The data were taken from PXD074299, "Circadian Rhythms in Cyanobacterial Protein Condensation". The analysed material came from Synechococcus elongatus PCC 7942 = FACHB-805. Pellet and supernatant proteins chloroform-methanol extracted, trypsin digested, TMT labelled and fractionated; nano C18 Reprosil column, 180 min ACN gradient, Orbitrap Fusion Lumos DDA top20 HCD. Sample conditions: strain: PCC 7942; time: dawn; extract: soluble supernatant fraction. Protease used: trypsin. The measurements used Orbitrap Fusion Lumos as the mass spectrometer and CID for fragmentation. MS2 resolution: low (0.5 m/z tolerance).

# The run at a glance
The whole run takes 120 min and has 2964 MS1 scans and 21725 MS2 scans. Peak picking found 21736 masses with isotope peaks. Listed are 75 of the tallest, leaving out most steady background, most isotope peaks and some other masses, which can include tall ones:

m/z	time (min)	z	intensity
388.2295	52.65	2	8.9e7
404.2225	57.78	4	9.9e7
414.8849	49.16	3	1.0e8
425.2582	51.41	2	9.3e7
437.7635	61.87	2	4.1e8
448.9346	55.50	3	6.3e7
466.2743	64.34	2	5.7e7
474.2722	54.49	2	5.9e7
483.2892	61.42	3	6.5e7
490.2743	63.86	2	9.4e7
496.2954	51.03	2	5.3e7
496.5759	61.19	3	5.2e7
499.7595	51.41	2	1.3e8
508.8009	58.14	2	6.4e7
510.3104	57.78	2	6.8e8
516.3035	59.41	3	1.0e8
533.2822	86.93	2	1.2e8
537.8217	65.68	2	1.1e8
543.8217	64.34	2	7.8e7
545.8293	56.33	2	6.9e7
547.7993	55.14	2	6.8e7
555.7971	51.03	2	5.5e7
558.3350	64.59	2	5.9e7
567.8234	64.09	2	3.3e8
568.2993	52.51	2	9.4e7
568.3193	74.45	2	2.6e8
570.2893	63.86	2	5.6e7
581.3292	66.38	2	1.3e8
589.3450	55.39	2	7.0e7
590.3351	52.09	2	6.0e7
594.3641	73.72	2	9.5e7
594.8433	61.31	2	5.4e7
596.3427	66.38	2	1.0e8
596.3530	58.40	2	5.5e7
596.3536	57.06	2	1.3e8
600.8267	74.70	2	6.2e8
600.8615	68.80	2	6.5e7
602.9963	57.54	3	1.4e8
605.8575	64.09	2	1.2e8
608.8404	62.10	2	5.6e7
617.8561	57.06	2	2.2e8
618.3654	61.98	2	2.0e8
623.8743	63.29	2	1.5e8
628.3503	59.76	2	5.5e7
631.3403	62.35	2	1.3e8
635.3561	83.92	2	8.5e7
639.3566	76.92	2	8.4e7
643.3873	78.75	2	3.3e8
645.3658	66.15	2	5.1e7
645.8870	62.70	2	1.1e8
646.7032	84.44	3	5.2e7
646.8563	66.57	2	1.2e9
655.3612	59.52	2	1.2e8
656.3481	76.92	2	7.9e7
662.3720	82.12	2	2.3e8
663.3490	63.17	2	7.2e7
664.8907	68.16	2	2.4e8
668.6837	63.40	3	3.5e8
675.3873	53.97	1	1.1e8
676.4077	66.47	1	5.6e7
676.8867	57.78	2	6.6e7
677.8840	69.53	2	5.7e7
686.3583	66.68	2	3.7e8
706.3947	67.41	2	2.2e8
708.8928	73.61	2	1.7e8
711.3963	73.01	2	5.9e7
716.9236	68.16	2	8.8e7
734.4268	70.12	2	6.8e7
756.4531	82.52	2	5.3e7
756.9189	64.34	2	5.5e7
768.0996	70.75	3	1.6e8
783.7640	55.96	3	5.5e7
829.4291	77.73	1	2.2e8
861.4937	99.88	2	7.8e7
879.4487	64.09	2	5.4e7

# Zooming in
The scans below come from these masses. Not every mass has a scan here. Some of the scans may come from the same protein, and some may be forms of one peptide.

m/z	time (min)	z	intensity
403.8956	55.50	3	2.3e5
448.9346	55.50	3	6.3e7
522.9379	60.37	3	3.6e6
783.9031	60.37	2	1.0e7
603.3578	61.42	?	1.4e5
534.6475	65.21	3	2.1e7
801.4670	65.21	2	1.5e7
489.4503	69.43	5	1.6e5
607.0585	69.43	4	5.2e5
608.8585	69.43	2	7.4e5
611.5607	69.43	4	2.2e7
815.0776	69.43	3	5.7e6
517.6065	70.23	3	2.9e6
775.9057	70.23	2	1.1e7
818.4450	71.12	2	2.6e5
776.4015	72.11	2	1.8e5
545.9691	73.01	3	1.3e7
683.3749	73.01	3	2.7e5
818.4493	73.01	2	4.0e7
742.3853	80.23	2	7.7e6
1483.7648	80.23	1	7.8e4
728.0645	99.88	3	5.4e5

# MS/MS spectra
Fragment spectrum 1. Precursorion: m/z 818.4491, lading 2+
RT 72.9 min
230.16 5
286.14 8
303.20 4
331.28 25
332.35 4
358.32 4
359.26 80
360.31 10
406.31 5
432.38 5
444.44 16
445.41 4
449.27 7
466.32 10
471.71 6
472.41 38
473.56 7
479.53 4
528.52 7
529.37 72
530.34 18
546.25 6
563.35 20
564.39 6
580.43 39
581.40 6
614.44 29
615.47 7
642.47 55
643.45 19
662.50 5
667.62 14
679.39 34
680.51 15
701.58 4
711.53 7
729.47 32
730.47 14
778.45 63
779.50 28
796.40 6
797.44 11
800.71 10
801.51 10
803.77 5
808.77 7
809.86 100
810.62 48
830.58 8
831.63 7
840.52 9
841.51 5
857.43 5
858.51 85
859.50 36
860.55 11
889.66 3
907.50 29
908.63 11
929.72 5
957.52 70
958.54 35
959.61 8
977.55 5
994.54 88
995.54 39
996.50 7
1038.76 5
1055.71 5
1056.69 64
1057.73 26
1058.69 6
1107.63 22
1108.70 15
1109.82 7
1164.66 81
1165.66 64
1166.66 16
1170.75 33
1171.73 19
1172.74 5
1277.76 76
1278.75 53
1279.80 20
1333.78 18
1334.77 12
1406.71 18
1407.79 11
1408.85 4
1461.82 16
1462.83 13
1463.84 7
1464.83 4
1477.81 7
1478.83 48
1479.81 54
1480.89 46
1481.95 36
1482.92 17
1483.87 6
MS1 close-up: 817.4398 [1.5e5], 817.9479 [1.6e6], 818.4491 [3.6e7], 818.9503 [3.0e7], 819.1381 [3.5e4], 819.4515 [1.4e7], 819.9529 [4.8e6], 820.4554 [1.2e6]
What each peak is: 286.14 = y2-NH3 | 303.20 = y2 | 331.28 = a1 | 359.26 = b1 | 360.31 = b1 M+1 | 444.44 = a2 | 449.27 = y3-NH3 | 466.32 = y3 | 472.41 = b2 | 473.56 = b2 M+1 | 529.37 = b3 | 530.34 = b3 M+1 | 563.35 = y4-NH3 | 564.39 = y4-NH3 M+1 | 580.43 = y4 | 581.40 = y4 M+1 | 614.44 = a4 | 642.47 = b4 | 643.45 = b4 M+1 | 679.39 = y5 | 680.51 = y5 M+1 | 701.58 = a5 | 711.53 = b5-H2O | 729.47 = b5 | 730.47 = b5 M+1 | 778.45 = y6 | 779.50 = y6 M+1 | 809.86 = parent-H2O(2+) | 830.58 = a6 | 840.52 = b6-H2O | 858.51 = b6 | 859.50 = b6 M+1 | 907.50 = y7 | 908.63 = y7 M+1 | 957.52 = b7 | 958.54 = b7 M+1 | 977.55 = y8-NH3 | 994.54 = y8 | 995.54 = y8 M+1 | 1038.76 = b8-H2O | 1056.69 = b8 | 1057.73 = b8 M+1 | 1107.63 = y9 | 1108.70 = y9 M+1 | 1164.66 = y10 | 1165.66 = y10 M+1 | 1170.75 = b9 | 1171.73 = b9 M+1 | 1277.76 = y11 | 1278.75 = y11 M+1 | 1333.78 = b10 | 1334.77 = b10 M+1 | 1461.82 = b11 | 1462.83 = b11 M+1
Likeliest peptide: [+229.1629]-ELGLSEVVNYQR 0.99

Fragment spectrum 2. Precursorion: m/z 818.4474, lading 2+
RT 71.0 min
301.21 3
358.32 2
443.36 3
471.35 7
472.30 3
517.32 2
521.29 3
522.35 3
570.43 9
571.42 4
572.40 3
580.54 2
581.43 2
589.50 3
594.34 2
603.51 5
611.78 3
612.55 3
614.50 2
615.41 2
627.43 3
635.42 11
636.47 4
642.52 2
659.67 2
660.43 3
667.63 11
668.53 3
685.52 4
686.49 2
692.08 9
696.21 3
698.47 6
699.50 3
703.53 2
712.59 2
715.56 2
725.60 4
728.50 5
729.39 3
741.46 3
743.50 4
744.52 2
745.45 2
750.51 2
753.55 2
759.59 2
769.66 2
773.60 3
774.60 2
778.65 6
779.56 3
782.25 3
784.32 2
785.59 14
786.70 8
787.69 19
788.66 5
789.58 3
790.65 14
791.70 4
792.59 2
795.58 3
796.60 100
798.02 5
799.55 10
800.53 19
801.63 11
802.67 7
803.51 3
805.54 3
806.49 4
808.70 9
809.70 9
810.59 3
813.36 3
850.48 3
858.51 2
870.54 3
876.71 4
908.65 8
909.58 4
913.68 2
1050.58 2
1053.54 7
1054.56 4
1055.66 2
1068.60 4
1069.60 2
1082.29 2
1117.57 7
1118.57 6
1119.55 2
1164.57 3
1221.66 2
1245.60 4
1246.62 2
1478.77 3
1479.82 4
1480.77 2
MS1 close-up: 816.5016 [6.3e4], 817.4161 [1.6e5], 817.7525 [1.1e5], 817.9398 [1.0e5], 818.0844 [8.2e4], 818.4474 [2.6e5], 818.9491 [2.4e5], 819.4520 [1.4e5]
The same precursor as scan 1, but 2 min earlier. The peaks in common include scan 1's b4, b6 and y10.
What each peak is: 614.50 = a4 | 642.52 = b4 | 858.51 = b6 | 1164.57 = y10
Likeliest peptide: [+229.1629]-ELGLSEVVNYQR 0.90

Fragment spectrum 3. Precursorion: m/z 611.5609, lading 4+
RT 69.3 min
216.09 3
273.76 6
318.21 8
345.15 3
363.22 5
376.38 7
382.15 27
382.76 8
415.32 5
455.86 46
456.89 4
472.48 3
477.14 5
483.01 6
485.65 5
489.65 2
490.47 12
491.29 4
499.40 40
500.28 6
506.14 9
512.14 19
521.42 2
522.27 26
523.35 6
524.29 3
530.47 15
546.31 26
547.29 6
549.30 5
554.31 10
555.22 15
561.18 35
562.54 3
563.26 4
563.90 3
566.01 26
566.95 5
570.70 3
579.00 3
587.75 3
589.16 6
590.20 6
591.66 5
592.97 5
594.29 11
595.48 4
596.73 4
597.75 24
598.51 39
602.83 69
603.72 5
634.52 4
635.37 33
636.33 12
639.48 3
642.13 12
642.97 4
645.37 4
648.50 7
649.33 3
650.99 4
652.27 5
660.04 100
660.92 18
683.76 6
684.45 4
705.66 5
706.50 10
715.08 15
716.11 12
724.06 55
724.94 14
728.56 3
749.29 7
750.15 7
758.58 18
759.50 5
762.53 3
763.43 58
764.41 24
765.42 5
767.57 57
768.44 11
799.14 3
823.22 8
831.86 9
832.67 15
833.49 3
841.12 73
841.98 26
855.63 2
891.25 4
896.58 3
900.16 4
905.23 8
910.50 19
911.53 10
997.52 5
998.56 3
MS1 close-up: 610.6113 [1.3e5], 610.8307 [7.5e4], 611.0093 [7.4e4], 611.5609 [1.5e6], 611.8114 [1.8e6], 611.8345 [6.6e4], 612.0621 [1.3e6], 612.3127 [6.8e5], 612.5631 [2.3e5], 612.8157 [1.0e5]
What each peak is: 318.21 = b3(2+) | 455.86 = b5(2+) | 499.40 = b6(2+) | 512.14 = y14(3+) | 522.27 = b2 | 523.35 = b2 M+1 | 530.47 = y9(2+) | 546.31 = y4 | 547.29 = y4 M+1 | 561.18 = y15(3+) | 566.01 = y10(2+) | 635.37 = b3 | 636.33 = b3 M+1 | 645.37 = y5 | 660.04 = y12(2+) | 715.08 = y13-H2O(2+) | 724.06 = y13(2+) | 758.58 = y14-H2O(2+) | 763.43 = b4 | 764.41 = b4 M+1 | 767.57 = y14(2+) | 841.12 = y15(2+) | 910.50 = b5 | 911.53 = b5 M+1 | 997.52 = b6 | 998.56 = b6 M+1
Likeliest peptide: [+229.1629]-EYIQFSQSTADDLAVPHHR 0.99

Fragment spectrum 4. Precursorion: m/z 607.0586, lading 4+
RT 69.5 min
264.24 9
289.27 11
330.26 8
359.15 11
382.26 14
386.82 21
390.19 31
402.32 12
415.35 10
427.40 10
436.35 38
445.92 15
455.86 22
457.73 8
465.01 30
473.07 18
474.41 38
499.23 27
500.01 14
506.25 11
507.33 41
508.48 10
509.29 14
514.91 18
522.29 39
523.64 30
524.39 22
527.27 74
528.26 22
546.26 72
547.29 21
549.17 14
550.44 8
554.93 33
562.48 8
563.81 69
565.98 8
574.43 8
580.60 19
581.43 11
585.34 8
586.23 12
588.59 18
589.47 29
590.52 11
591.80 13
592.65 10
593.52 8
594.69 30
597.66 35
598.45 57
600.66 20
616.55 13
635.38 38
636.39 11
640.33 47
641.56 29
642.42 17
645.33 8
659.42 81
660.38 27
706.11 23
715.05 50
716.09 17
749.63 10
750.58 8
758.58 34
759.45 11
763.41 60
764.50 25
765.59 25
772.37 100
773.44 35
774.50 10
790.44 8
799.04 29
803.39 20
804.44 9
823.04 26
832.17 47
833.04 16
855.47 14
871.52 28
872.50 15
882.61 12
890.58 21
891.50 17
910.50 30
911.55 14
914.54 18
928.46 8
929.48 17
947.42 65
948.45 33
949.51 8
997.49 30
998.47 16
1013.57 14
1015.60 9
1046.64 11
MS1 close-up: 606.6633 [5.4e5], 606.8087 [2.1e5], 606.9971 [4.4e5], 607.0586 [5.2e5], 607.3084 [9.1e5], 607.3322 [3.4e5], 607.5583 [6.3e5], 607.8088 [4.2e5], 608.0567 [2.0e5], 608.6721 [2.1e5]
Compared with scan 3, the neutral mass is about 18.01 Da lighter. Recurring here: that scan's b2, b3, b4, b5, b6, y4, y5 and y10(2+). Moved by the same mass, divided by the ion's charge: that scan's y13(2+) to 715.05, y14(2+) to 758.58, y15(2+) to 832.17.
What each peak is: 359.15 = b1 | 522.29 = b2 | 546.26 = y4 | 547.29 = y4 M+1 | 565.98 = y10(2+) | 597.66 = y16(3+) | 616.55 = y11(2+) | 635.38 = b3 | 636.39 = b3 M+1 | 645.33 = y5 | 715.05 = y13(2+) | 758.58 = y14(2+) | 763.41 = b4 | 764.50 = b4 M+1 | 799.04 = b12(2+) | 832.17 = y15(2+) | 855.47 = b13(2+) | 910.50 = b5 | 911.55 = b5 M+1 | 997.49 = b6 | 998.47 = b6 M+1
Likeliest peptide: [+229.1629]-EYIQFSQS[-18.0106]TADDLAVPHHR 0.65; else [+229.1629]-EYIQFSQST[-18.0106]ADDLAVPHHR 0.10
Same sequence; the site is what is uncertain.

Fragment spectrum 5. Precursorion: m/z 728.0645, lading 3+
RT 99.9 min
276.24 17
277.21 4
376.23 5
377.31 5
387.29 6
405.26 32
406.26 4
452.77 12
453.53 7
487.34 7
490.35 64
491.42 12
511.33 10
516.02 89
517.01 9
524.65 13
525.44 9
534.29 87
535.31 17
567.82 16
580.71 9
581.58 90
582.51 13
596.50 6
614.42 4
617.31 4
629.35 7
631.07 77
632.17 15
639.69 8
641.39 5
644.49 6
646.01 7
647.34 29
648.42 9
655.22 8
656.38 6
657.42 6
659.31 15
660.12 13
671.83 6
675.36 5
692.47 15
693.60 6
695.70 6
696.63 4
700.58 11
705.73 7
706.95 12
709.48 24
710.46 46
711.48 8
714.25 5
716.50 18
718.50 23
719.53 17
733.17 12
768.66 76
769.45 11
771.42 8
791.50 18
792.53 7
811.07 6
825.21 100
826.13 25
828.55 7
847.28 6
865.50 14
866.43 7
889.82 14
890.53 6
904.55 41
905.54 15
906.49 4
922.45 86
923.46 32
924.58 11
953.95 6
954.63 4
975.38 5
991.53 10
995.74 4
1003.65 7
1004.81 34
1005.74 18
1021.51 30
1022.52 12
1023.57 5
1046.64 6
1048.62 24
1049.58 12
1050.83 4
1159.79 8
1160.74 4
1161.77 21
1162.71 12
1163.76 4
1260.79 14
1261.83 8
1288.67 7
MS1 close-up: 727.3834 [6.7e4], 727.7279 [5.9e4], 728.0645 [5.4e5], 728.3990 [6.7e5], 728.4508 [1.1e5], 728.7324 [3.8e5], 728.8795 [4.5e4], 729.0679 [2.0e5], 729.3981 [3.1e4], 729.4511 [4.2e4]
What each peak is: 276.24 = y2 | 405.26 = y3 | 406.26 = y3 M+1 | 490.35 = b2 | 491.42 = b2 M+1 | 511.33 = y9(2+) | 534.29 = y4 | 535.31 = y4 M+1 | 567.82 = y10(2+) | 581.58 = b9(2+) | 596.50 = y11(2+) | 629.35 = y5-H2O | 631.07 = b10(2+) | 644.49 = b4 | 647.34 = y5 | 648.42 = y5 M+1 | 659.31 = b11(2+) | 718.50 = y6 | 733.17 = b12(2+) | 768.66 = b13(2+) | 791.50 = b5 | 792.53 = b5 M+1 | 825.21 = b14(2+) | 865.50 = y7 | 866.43 = y7 M+1 | 889.82 = b15(2+) | 904.55 = b6 | 905.54 = b6 M+1 | 922.45 = y8 | 923.46 = y8 M+1 | 991.53 = b7 | 1004.81 = b17(2+) | 1021.51 = y9 | 1022.52 = y9 M+1 | 1048.62 = b8 | 1049.58 = b8 M+1 | 1161.77 = b9 | 1162.71 = b9 M+1 | 1260.79 = b10 | 1261.83 = b10 M+1
Likeliest peptide: [+229.1629]-FIPGFISGIVGM[+15.9949]AIEETR 0.99

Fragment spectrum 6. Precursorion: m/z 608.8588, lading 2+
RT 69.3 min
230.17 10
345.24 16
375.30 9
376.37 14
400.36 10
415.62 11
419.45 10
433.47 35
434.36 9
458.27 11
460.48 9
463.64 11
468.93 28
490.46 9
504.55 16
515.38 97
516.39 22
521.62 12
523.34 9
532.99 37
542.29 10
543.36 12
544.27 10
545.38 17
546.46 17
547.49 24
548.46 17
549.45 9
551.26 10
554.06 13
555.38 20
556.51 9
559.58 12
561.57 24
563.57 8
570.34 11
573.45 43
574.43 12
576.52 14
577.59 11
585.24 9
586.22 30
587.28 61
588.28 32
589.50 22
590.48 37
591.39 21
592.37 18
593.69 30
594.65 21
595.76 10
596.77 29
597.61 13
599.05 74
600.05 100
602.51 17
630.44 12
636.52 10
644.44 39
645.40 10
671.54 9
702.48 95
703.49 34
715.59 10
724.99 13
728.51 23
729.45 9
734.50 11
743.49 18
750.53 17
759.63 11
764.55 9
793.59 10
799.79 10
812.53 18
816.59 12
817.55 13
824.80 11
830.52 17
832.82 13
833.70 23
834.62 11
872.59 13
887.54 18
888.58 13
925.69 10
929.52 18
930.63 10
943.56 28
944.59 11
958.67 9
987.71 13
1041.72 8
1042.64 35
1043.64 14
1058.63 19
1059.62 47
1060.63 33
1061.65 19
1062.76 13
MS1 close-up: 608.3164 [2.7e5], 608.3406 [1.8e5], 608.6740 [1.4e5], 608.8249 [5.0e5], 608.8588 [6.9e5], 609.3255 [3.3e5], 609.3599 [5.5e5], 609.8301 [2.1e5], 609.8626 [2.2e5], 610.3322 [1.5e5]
What each peak is: 400.36 = b2 | 515.38 = b3 | 516.39 = b3 M+1 | 555.38 = y5-H2O | 556.51 = y5-H2O M+1 | 573.45 = y5 | 574.43 = y5 M+1 | 600.05 = parent-H2O(2+) | 644.44 = b4 | 645.40 = b4 M+1 | 702.48 = y6 | 703.49 = y6 M+1 | 743.49 = b5 | 812.53 = b6-H2O | 817.55 = y7 | 830.52 = b6 | 930.63 = y8 | 943.56 = b7 | 944.59 = b7 M+1 | 1042.64 = b8 | 1043.64 = b8 M+1
Likeliest peptide: [+229.1629]-GLDEVSLVR 0.99

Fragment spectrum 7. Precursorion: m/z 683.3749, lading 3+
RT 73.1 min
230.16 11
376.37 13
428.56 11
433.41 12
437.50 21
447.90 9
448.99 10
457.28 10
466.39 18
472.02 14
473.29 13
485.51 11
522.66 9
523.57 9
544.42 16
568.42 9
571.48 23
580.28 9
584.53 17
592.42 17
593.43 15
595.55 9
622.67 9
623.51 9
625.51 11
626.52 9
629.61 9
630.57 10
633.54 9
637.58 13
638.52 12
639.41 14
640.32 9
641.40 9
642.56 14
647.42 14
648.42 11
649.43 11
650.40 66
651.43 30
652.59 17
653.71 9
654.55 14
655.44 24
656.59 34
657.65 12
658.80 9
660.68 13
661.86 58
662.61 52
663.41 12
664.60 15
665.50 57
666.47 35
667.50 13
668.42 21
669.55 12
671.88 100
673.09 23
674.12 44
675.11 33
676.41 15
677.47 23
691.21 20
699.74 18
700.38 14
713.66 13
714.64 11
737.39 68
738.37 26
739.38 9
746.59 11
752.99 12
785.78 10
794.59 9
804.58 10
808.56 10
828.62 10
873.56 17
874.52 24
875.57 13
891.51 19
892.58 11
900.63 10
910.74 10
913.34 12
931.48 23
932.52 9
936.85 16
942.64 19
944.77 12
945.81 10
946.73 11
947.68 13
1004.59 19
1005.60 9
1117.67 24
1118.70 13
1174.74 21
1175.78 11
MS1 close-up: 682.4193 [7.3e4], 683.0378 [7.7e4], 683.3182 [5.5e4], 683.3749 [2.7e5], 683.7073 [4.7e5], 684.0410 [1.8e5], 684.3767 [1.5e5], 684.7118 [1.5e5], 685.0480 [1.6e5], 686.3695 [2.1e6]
What each peak is: 376.37 = y1 | 433.41 = y2 | 466.39 = y7(2+) | 544.42 = b3 | 650.40 = y4 | 651.43 = y4 M+1 | 656.59 = b10(2+) | 737.39 = y5 | 738.37 = y5 M+1 | 752.99 = y12(2+) | 808.56 = b13(2+) or y13-H2O(2+) | 874.52 = y6 or b6-NH3 | 891.51 = b6 | 892.58 = b6 M+1 | 931.48 = y7 | 932.52 = y7 M+1 | 1004.59 = b7 | 1005.60 = b7 M+1 | 1117.67 = b8 | 1118.70 = b8 M+1 | 1174.74 = b9 | 1175.78 = b9 M+1
Likeliest peptide: [+229.1629]-QGEFISLIGHSGC[+57.0215]GK[+229.1629] 0.99

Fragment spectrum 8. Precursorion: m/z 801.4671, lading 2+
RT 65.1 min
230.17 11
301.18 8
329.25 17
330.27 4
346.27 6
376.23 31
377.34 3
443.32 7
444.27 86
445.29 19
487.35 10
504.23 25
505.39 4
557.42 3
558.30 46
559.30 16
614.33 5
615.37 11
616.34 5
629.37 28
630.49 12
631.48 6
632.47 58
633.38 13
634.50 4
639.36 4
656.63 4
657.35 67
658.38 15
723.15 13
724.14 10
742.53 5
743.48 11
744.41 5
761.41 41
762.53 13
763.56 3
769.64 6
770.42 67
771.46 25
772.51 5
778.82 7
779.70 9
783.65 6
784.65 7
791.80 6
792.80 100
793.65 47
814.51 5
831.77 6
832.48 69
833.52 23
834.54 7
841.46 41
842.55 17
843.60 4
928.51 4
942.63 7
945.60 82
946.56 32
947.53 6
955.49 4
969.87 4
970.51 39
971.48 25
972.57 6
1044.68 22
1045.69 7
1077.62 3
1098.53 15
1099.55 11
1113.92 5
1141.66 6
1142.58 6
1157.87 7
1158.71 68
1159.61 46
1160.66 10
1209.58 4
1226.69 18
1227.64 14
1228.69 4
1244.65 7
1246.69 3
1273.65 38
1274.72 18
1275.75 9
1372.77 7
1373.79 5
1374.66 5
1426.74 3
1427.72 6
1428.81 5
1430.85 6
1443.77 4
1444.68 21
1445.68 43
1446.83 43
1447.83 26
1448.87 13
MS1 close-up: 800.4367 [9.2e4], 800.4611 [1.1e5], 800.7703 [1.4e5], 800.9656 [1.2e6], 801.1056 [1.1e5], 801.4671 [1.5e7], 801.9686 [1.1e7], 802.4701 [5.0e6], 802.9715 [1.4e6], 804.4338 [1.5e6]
What each peak is: 301.18 = a1 | 329.25 = b1 | 376.23 = y1 | 377.34 = y1 M+1 | 444.27 = b2 | 445.29 = b2 M+1 | 487.35 = y2-NH3 | 504.23 = y2 | 505.39 = y2 M+1 | 558.30 = b3 | 559.30 = b3 M+1 | 614.33 = y3-H2O | 615.37 = y3-NH3 | 616.34 = y3-NH3 M+1 | 629.37 = a4 | 632.47 = y3 | 633.38 = y3 M+1 | 639.36 = b4-H2O | 657.35 = b4 | 658.38 = b4 M+1 | 742.53 = a5 | 743.48 = y4-H2O | 761.41 = y4 | 762.53 = y4 M+1 | 770.42 = b5 | 771.46 = b5 M+1 | 792.80 = parent-H2O(2+) | 814.51 = y5-H2O | 832.48 = y5 | 833.52 = y5 M+1 | 841.46 = b6 | 842.55 = b6 M+1 | 928.51 = y6-NH3 | 945.60 = y6 | 946.56 = y6 M+1 | 970.51 = b7 | 971.48 = b7 M+1 | 1044.68 = y7 | 1045.69 = y7 M+1 | 1098.53 = b8 | 1099.55 = b8 M+1 | 1141.66 = y8-NH3 | 1158.71 = y8 | 1159.61 = y8 M+1 | 1209.58 = b9-NH3 | 1226.69 = b9 | 1227.64 = b9 M+1 | 1273.65 = y9 | 1274.72 = y9 M+1
Likeliest peptide: [+229.1629]-VDNVLAEQQK[+229.1629] 0.99

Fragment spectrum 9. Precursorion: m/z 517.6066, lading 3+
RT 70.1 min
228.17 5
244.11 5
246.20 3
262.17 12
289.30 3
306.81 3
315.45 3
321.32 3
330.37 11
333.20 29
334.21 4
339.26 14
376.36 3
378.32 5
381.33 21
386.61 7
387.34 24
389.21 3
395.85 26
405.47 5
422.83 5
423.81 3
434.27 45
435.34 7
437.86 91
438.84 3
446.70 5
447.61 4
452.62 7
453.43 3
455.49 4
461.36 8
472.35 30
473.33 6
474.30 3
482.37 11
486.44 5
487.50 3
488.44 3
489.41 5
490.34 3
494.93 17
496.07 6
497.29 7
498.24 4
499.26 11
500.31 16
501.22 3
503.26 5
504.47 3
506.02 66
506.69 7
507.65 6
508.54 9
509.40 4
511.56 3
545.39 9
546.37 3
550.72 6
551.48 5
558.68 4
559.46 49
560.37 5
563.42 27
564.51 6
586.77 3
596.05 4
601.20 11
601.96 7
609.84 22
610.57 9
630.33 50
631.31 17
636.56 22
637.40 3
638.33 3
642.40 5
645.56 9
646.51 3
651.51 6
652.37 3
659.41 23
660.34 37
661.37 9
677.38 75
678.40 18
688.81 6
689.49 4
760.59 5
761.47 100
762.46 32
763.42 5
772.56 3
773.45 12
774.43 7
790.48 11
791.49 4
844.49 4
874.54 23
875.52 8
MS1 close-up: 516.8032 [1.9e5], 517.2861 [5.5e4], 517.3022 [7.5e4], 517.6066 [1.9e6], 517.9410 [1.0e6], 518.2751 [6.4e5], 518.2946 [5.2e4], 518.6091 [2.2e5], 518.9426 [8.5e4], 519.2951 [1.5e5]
What each peak is: 262.17 = y2 | 330.37 = y6-H2O(2+) | 333.20 = y3 | 339.26 = y6(2+) | 395.85 = y7(2+) | 434.27 = y4 | 435.34 = y4 M+1 | 437.86 = b6(2+) | 472.35 = b2 | 473.33 = b2 M+1 | 494.93 = b7(2+) | 545.39 = y5-H2O | 559.46 = b8(2+) or b3 | 563.42 = y5 | 564.51 = y5 M+1 | 609.84 = b9(2+) | 630.33 = b4 | 631.31 = b4 M+1 | 636.56 = b10-H2O(2+) | 645.56 = b10(2+) | 659.41 = y6-H2O | 677.38 = y6 | 678.40 = y6 M+1 | 761.47 = b5 | 762.46 = b5 M+1 | 773.45 = y7-NH3 | 774.43 = y7-NH3 M+1 | 790.48 = y7 | 791.49 = y7 M+1 | 874.54 = b6 | 875.52 = b6 M+1
Likeliest peptide: [+229.1629]-EISAMINETASR 0.99

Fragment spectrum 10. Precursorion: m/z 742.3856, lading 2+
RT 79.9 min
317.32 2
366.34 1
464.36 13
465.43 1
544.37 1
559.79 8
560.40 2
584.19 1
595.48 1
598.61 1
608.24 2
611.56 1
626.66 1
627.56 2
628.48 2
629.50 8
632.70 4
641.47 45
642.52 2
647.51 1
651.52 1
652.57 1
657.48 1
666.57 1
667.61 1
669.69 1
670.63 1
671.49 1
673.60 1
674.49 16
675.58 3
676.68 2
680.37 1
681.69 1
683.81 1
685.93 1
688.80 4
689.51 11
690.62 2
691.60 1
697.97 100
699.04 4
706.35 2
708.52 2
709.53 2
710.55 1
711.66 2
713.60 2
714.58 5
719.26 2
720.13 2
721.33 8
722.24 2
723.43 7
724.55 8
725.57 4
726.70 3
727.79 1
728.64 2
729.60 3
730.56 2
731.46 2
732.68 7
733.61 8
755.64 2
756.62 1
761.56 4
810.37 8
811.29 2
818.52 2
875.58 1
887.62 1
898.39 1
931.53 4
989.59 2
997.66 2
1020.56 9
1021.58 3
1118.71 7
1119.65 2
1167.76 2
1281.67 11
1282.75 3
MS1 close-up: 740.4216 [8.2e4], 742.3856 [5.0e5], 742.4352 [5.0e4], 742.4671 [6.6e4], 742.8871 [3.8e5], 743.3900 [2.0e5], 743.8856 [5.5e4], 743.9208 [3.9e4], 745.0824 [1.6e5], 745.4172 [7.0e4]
What each peak is: 464.36 = b2 | 465.43 = b2 M+1 | 674.49 = b4 | 675.58 = b4 M+1 | 723.43 = y7 | 761.56 = b5 | 810.37 = y8 | 811.29 = y8 M+1 | 818.52 = b6 | 989.59 = b8 | 1020.56 = y10 | 1021.58 = y10 M+1 | 1118.71 = b9 | 1119.65 = b9 M+1 | 1281.67 = b10 | 1282.75 = b10 M+1
Likeliest peptide: [+229.1629]-SFPLSGGNEYLA 0.99

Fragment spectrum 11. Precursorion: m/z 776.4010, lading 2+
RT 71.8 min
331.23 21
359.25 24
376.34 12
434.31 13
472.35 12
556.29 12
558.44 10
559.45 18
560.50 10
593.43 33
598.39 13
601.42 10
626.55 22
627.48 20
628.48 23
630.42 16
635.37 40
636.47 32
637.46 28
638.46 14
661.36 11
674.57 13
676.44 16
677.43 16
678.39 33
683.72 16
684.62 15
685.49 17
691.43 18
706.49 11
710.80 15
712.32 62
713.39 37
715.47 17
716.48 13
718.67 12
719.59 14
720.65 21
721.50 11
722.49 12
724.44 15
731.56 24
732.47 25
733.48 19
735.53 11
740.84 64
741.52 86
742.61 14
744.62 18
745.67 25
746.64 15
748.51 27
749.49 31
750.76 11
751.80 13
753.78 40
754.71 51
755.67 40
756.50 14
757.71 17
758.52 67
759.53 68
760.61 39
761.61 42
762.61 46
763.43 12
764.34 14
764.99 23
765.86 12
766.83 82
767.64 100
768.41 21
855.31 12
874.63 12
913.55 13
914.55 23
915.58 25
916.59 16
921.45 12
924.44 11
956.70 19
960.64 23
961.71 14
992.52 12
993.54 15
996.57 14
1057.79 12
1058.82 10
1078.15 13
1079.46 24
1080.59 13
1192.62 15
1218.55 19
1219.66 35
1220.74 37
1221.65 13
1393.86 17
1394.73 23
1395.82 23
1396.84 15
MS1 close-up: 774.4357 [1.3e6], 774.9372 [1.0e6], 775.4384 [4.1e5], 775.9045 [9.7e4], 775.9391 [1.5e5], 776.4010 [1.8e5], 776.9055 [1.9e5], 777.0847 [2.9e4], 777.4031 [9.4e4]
What each peak is: 331.23 = a1 | 359.25 = b1 | 434.31 = y4 | 472.35 = b2 | 559.45 = b3 | 630.42 = b4 | 761.61 = b5 | 766.83 = parent-H2O(2+) | 874.63 = b6 | 921.45 = y8 | 992.52 = y9 | 1079.46 = y10 | 1080.59 = y10 M+1 | 1192.62 = y11 | 1218.55 = b9
Likeliest peptide: [+229.1629]-EISAMINETASR isolated at M+1 0.35

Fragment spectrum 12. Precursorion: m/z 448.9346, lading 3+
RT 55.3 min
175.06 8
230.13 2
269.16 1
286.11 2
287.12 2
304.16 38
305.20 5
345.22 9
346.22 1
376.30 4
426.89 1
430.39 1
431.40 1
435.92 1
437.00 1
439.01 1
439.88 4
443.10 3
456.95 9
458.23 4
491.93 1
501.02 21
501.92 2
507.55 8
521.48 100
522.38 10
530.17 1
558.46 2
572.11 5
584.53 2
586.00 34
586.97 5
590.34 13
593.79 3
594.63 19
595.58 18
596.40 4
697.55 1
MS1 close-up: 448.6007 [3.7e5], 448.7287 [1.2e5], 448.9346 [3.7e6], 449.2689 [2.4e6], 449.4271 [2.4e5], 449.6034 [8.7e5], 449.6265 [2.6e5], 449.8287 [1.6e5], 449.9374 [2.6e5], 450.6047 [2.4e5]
What each peak is: 175.06 = y1 | 287.12 = y2-NH3 | 304.16 = y2 | 345.22 = b1 | 443.10 = parent-H2O(3+) | 456.95 = b4(2+) | 458.23 = b2 | 501.02 = y6(2+) | 521.48 = b5(2+) | 586.00 = b6(2+)
Likeliest peptide: [+229.1629]-DLPK[+229.1629]EER 0.99

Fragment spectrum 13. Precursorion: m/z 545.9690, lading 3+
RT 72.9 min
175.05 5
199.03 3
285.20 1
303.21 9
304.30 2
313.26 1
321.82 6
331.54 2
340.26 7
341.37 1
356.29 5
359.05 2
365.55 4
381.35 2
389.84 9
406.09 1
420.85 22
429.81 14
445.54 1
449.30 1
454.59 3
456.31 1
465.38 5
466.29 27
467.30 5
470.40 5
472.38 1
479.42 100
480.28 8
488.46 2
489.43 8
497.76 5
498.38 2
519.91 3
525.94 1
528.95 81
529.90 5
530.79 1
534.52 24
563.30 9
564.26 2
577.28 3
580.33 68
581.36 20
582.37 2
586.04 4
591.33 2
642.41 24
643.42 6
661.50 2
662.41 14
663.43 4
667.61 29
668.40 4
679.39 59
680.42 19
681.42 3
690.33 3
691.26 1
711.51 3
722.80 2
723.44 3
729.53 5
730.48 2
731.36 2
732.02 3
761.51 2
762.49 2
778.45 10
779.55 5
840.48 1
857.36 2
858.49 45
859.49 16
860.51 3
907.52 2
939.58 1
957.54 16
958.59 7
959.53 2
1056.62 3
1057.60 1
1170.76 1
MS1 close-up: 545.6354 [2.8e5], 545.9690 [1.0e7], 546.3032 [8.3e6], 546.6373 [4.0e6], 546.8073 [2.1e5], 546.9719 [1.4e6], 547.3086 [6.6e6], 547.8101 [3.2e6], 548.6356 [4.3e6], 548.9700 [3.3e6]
The same neutral mass as scan 1, at another charge and at about the same time. Recurring here: that scan's b7, b8, y2, y3, y4, y5, y6 and y7.
What each peak is: 175.05 = y1 | 303.21 = y2 | 340.26 = y5(2+) | 389.84 = y6(2+) | 420.85 = b6-H2O(2+) | 429.81 = b6(2+) | 466.29 = y3 | 467.30 = y3 M+1 | 470.40 = b7-H2O(2+) | 479.42 = b7(2+) | 497.76 = y8(2+) | 519.91 = b8-H2O(2+) | 528.95 = b8(2+) | 563.30 = y4-NH3 | 564.26 = y4-NH3 M+1 | 580.33 = y4 | 581.36 = y4 M+1 | 586.04 = b9(2+) | 642.41 = b4 | 643.42 = b4 M+1 | 662.41 = y5-NH3 | 663.43 = y5-NH3 M+1 | 667.61 = b10(2+) | 679.39 = y5 | 680.42 = y5 M+1 | 711.51 = b5-H2O | 729.53 = b5 | 730.48 = b5 M+1 | 778.45 = y6 | 779.55 = y6 M+1 | 858.49 = b6 | 859.49 = b6 M+1 | 907.52 = y7 | 957.54 = b7 | 958.59 = b7 M+1 | 1056.62 = b8 | 1057.60 = b8 M+1
Likeliest peptide: [+229.1629]-ELGLSEVVNYQR 0.99

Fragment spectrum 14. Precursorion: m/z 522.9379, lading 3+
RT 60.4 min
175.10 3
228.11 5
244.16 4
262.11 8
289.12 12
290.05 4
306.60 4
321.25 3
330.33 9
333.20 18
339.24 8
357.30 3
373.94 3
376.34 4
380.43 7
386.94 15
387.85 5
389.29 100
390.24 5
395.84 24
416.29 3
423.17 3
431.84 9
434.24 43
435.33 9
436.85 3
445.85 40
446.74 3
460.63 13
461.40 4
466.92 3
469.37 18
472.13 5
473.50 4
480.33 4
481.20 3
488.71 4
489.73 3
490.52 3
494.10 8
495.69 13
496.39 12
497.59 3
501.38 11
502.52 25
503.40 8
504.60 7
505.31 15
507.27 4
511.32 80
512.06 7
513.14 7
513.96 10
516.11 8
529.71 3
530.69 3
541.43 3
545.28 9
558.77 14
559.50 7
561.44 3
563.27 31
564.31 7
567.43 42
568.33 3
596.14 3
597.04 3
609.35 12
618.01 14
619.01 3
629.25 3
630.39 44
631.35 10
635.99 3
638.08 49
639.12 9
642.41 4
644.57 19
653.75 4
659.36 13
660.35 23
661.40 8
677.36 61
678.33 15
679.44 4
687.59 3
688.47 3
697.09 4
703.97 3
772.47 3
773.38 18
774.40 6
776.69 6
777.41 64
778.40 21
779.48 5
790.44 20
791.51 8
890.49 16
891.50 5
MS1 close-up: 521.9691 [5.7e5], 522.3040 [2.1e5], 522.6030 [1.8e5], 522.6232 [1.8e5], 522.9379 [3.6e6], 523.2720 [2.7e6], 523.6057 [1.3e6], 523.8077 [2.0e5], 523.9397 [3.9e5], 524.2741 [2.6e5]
Compared with scan 9, the neutral mass is about 15.99 Da heavier. Shared peaks include that scan's b4, y2, y3, y4, y5, y6, y7 and y7(2+). Moved by the same mass, divided by the ion's charge: scan 9's b5 to 777.41, b6 to 890.49, b6(2+) to 445.85, b9(2+) to 618.01.
What each peak is: 175.10 = y1 | 244.16 = y2-H2O | 262.11 = y2 | 330.33 = y6-H2O(2+) | 333.20 = y3 | 389.29 = b5(2+) | 395.84 = y7(2+) | 434.24 = y4 | 435.33 = y4 M+1 | 445.85 = b6(2+) | 469.37 = y8(2+) | 545.28 = y5-H2O | 563.27 = y5 | 564.31 = y5 M+1 | 567.43 = b8(2+) | 618.01 = b9(2+) | 630.39 = b4 | 631.35 = b4 M+1 | 644.57 = b10-H2O(2+) | 659.36 = y6-H2O | 660.35 = y6-NH3 | 661.40 = y6-NH3 M+1 | 677.36 = y6 | 678.33 = y6 M+1 | 773.38 = y7-NH3 | 774.40 = y7-NH3 M+1 | 777.41 = b5 | 778.40 = b5 M+1 | 790.44 = y7 | 791.51 = y7 M+1 | 890.49 = b6 | 891.50 = b6 M+1
Likeliest peptide: [+229.1629]-EISAM[+15.9949]INETASR 0.99

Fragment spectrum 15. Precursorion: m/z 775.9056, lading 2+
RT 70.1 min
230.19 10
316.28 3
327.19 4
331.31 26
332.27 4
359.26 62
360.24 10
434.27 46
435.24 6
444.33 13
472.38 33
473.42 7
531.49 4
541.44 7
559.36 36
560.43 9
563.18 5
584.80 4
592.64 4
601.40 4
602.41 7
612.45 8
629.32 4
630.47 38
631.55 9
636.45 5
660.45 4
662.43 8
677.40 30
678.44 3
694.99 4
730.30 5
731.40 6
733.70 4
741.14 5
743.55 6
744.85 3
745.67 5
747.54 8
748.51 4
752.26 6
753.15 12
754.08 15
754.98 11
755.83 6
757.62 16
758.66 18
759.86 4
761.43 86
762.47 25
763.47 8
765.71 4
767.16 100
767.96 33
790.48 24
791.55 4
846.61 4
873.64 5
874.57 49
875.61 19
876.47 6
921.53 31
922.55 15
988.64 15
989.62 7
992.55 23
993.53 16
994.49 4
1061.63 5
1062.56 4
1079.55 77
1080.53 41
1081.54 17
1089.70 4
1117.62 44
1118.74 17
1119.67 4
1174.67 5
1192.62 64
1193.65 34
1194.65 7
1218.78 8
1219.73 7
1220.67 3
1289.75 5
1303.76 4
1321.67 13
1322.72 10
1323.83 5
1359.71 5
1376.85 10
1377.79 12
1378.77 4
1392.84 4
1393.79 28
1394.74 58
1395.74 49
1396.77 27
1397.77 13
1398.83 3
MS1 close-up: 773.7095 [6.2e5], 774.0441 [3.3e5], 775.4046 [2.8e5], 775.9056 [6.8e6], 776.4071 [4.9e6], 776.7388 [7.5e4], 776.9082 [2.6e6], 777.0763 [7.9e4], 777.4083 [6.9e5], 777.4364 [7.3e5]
The same neutral mass as scan 9, in a different charge state and at about the same time. Recurring here: scan 9's b2, b4, b5, b6, y4, y5, y6 and y7.
What each peak is: 316.28 = y3-NH3 | 331.31 = a1 | 359.26 = b1 | 360.24 = b1 M+1 | 434.27 = y4 | 435.24 = y4 M+1 | 444.33 = a2 | 472.38 = b2 | 473.42 = b2 M+1 | 541.44 = b3-H2O | 559.36 = b3 | 560.43 = b3 M+1 | 563.18 = y5 | 602.41 = a4 | 612.45 = b4-H2O | 630.47 = b4 | 631.55 = b4 M+1 | 677.40 = y6 | 678.44 = y6 M+1 | 743.55 = b5-H2O | 761.43 = b5 | 762.47 = b5 M+1 | 767.16 = parent-H2O(2+) | 790.48 = y7 | 791.55 = y7 M+1 | 874.57 = b6 | 875.61 = b6 M+1 | 921.53 = y8 | 922.55 = y8 M+1 | 988.64 = b7 | 989.62 = b7 M+1 | 992.55 = y9 | 993.53 = y9 M+1 | 1061.63 = y10-H2O | 1079.55 = y10 | 1080.53 = y10 M+1 | 1117.62 = b8 | 1118.74 = b8 M+1 | 1174.67 = y11-H2O | 1192.62 = y11 | 1193.65 = y11 M+1 | 1218.78 = b9 | 1219.73 = b9 M+1 | 1289.75 = b10 | 1359.71 = b11-NH3 | 1376.85 = b11
Likeliest peptide: [+229.1629]-EISAMINETASR 0.99

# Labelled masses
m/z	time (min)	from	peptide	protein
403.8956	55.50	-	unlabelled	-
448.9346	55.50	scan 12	[+229.1629]-DLPK[+229.1629]EER	cmpC
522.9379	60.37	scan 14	[+229.1629]-EISAM[+15.9949]INETASR	tig
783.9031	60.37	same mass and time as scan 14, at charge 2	[+229.1629]-EISAM[+15.9949]INETASR	tig
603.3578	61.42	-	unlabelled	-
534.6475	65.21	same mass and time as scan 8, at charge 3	[+229.1629]-VDNVLAEQQK[+229.1629]	tig
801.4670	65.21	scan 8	[+229.1629]-VDNVLAEQQK[+229.1629]	tig
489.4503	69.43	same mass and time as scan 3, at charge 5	[+229.1629]-EYIQFSQSTADDLAVPHHR	cmpC
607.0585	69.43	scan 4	[+229.1629]-EYIQFSQS[-18.0106]TADDLAVPHHR (uncertain)	cmpC, if the peptide is right
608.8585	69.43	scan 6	[+229.1629]-GLDEVSLVR	cmpC
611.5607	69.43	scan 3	[+229.1629]-EYIQFSQSTADDLAVPHHR	cmpC
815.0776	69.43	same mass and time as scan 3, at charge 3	[+229.1629]-EYIQFSQSTADDLAVPHHR	cmpC
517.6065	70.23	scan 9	[+229.1629]-EISAMINETASR	tig
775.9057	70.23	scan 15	[+229.1629]-EISAMINETASR	tig
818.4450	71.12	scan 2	[+229.1629]-ELGLSEVVNYQR	cmpC
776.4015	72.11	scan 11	[+229.1629]-EISAMINETASR isolated at M+1 (only a guess)	tig, if the peptide is right
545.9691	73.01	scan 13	[+229.1629]-ELGLSEVVNYQR	cmpC
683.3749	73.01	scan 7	[+229.1629]-QGEFISLIGHSGC[+57.0215]GK[+229.1629]	cmpC
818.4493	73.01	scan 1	[+229.1629]-ELGLSEVVNYQR	cmpC
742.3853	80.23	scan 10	[+229.1629]-SFPLSGGNEYLA	cmpC
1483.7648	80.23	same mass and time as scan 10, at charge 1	[+229.1629]-SFPLSGGNEYLA	cmpC
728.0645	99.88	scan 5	[+229.1629]-FIPGFISGIVGM[+15.9949]AIEETR	tig

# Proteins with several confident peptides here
- Scans 1, 2, 3, 6, 7, 10, 12 and 13: 6 peptides of Bicarbonate transport ATP-binding protein CmpC (cmpC, Q55107). These scans cover residues 13-24, 34-48, 109-115, 307-315, 536-554 and 606-617 of its 663 residues. Scan 4 may belong here too.
- Scans 5, 8, 9, 14 and 15: 3 peptides of Trigger factor (tig, Q935Z3). These scans cover residues 146-155, 206-223 and 321-332 of its 474 residues. Scan 11 may belong here too.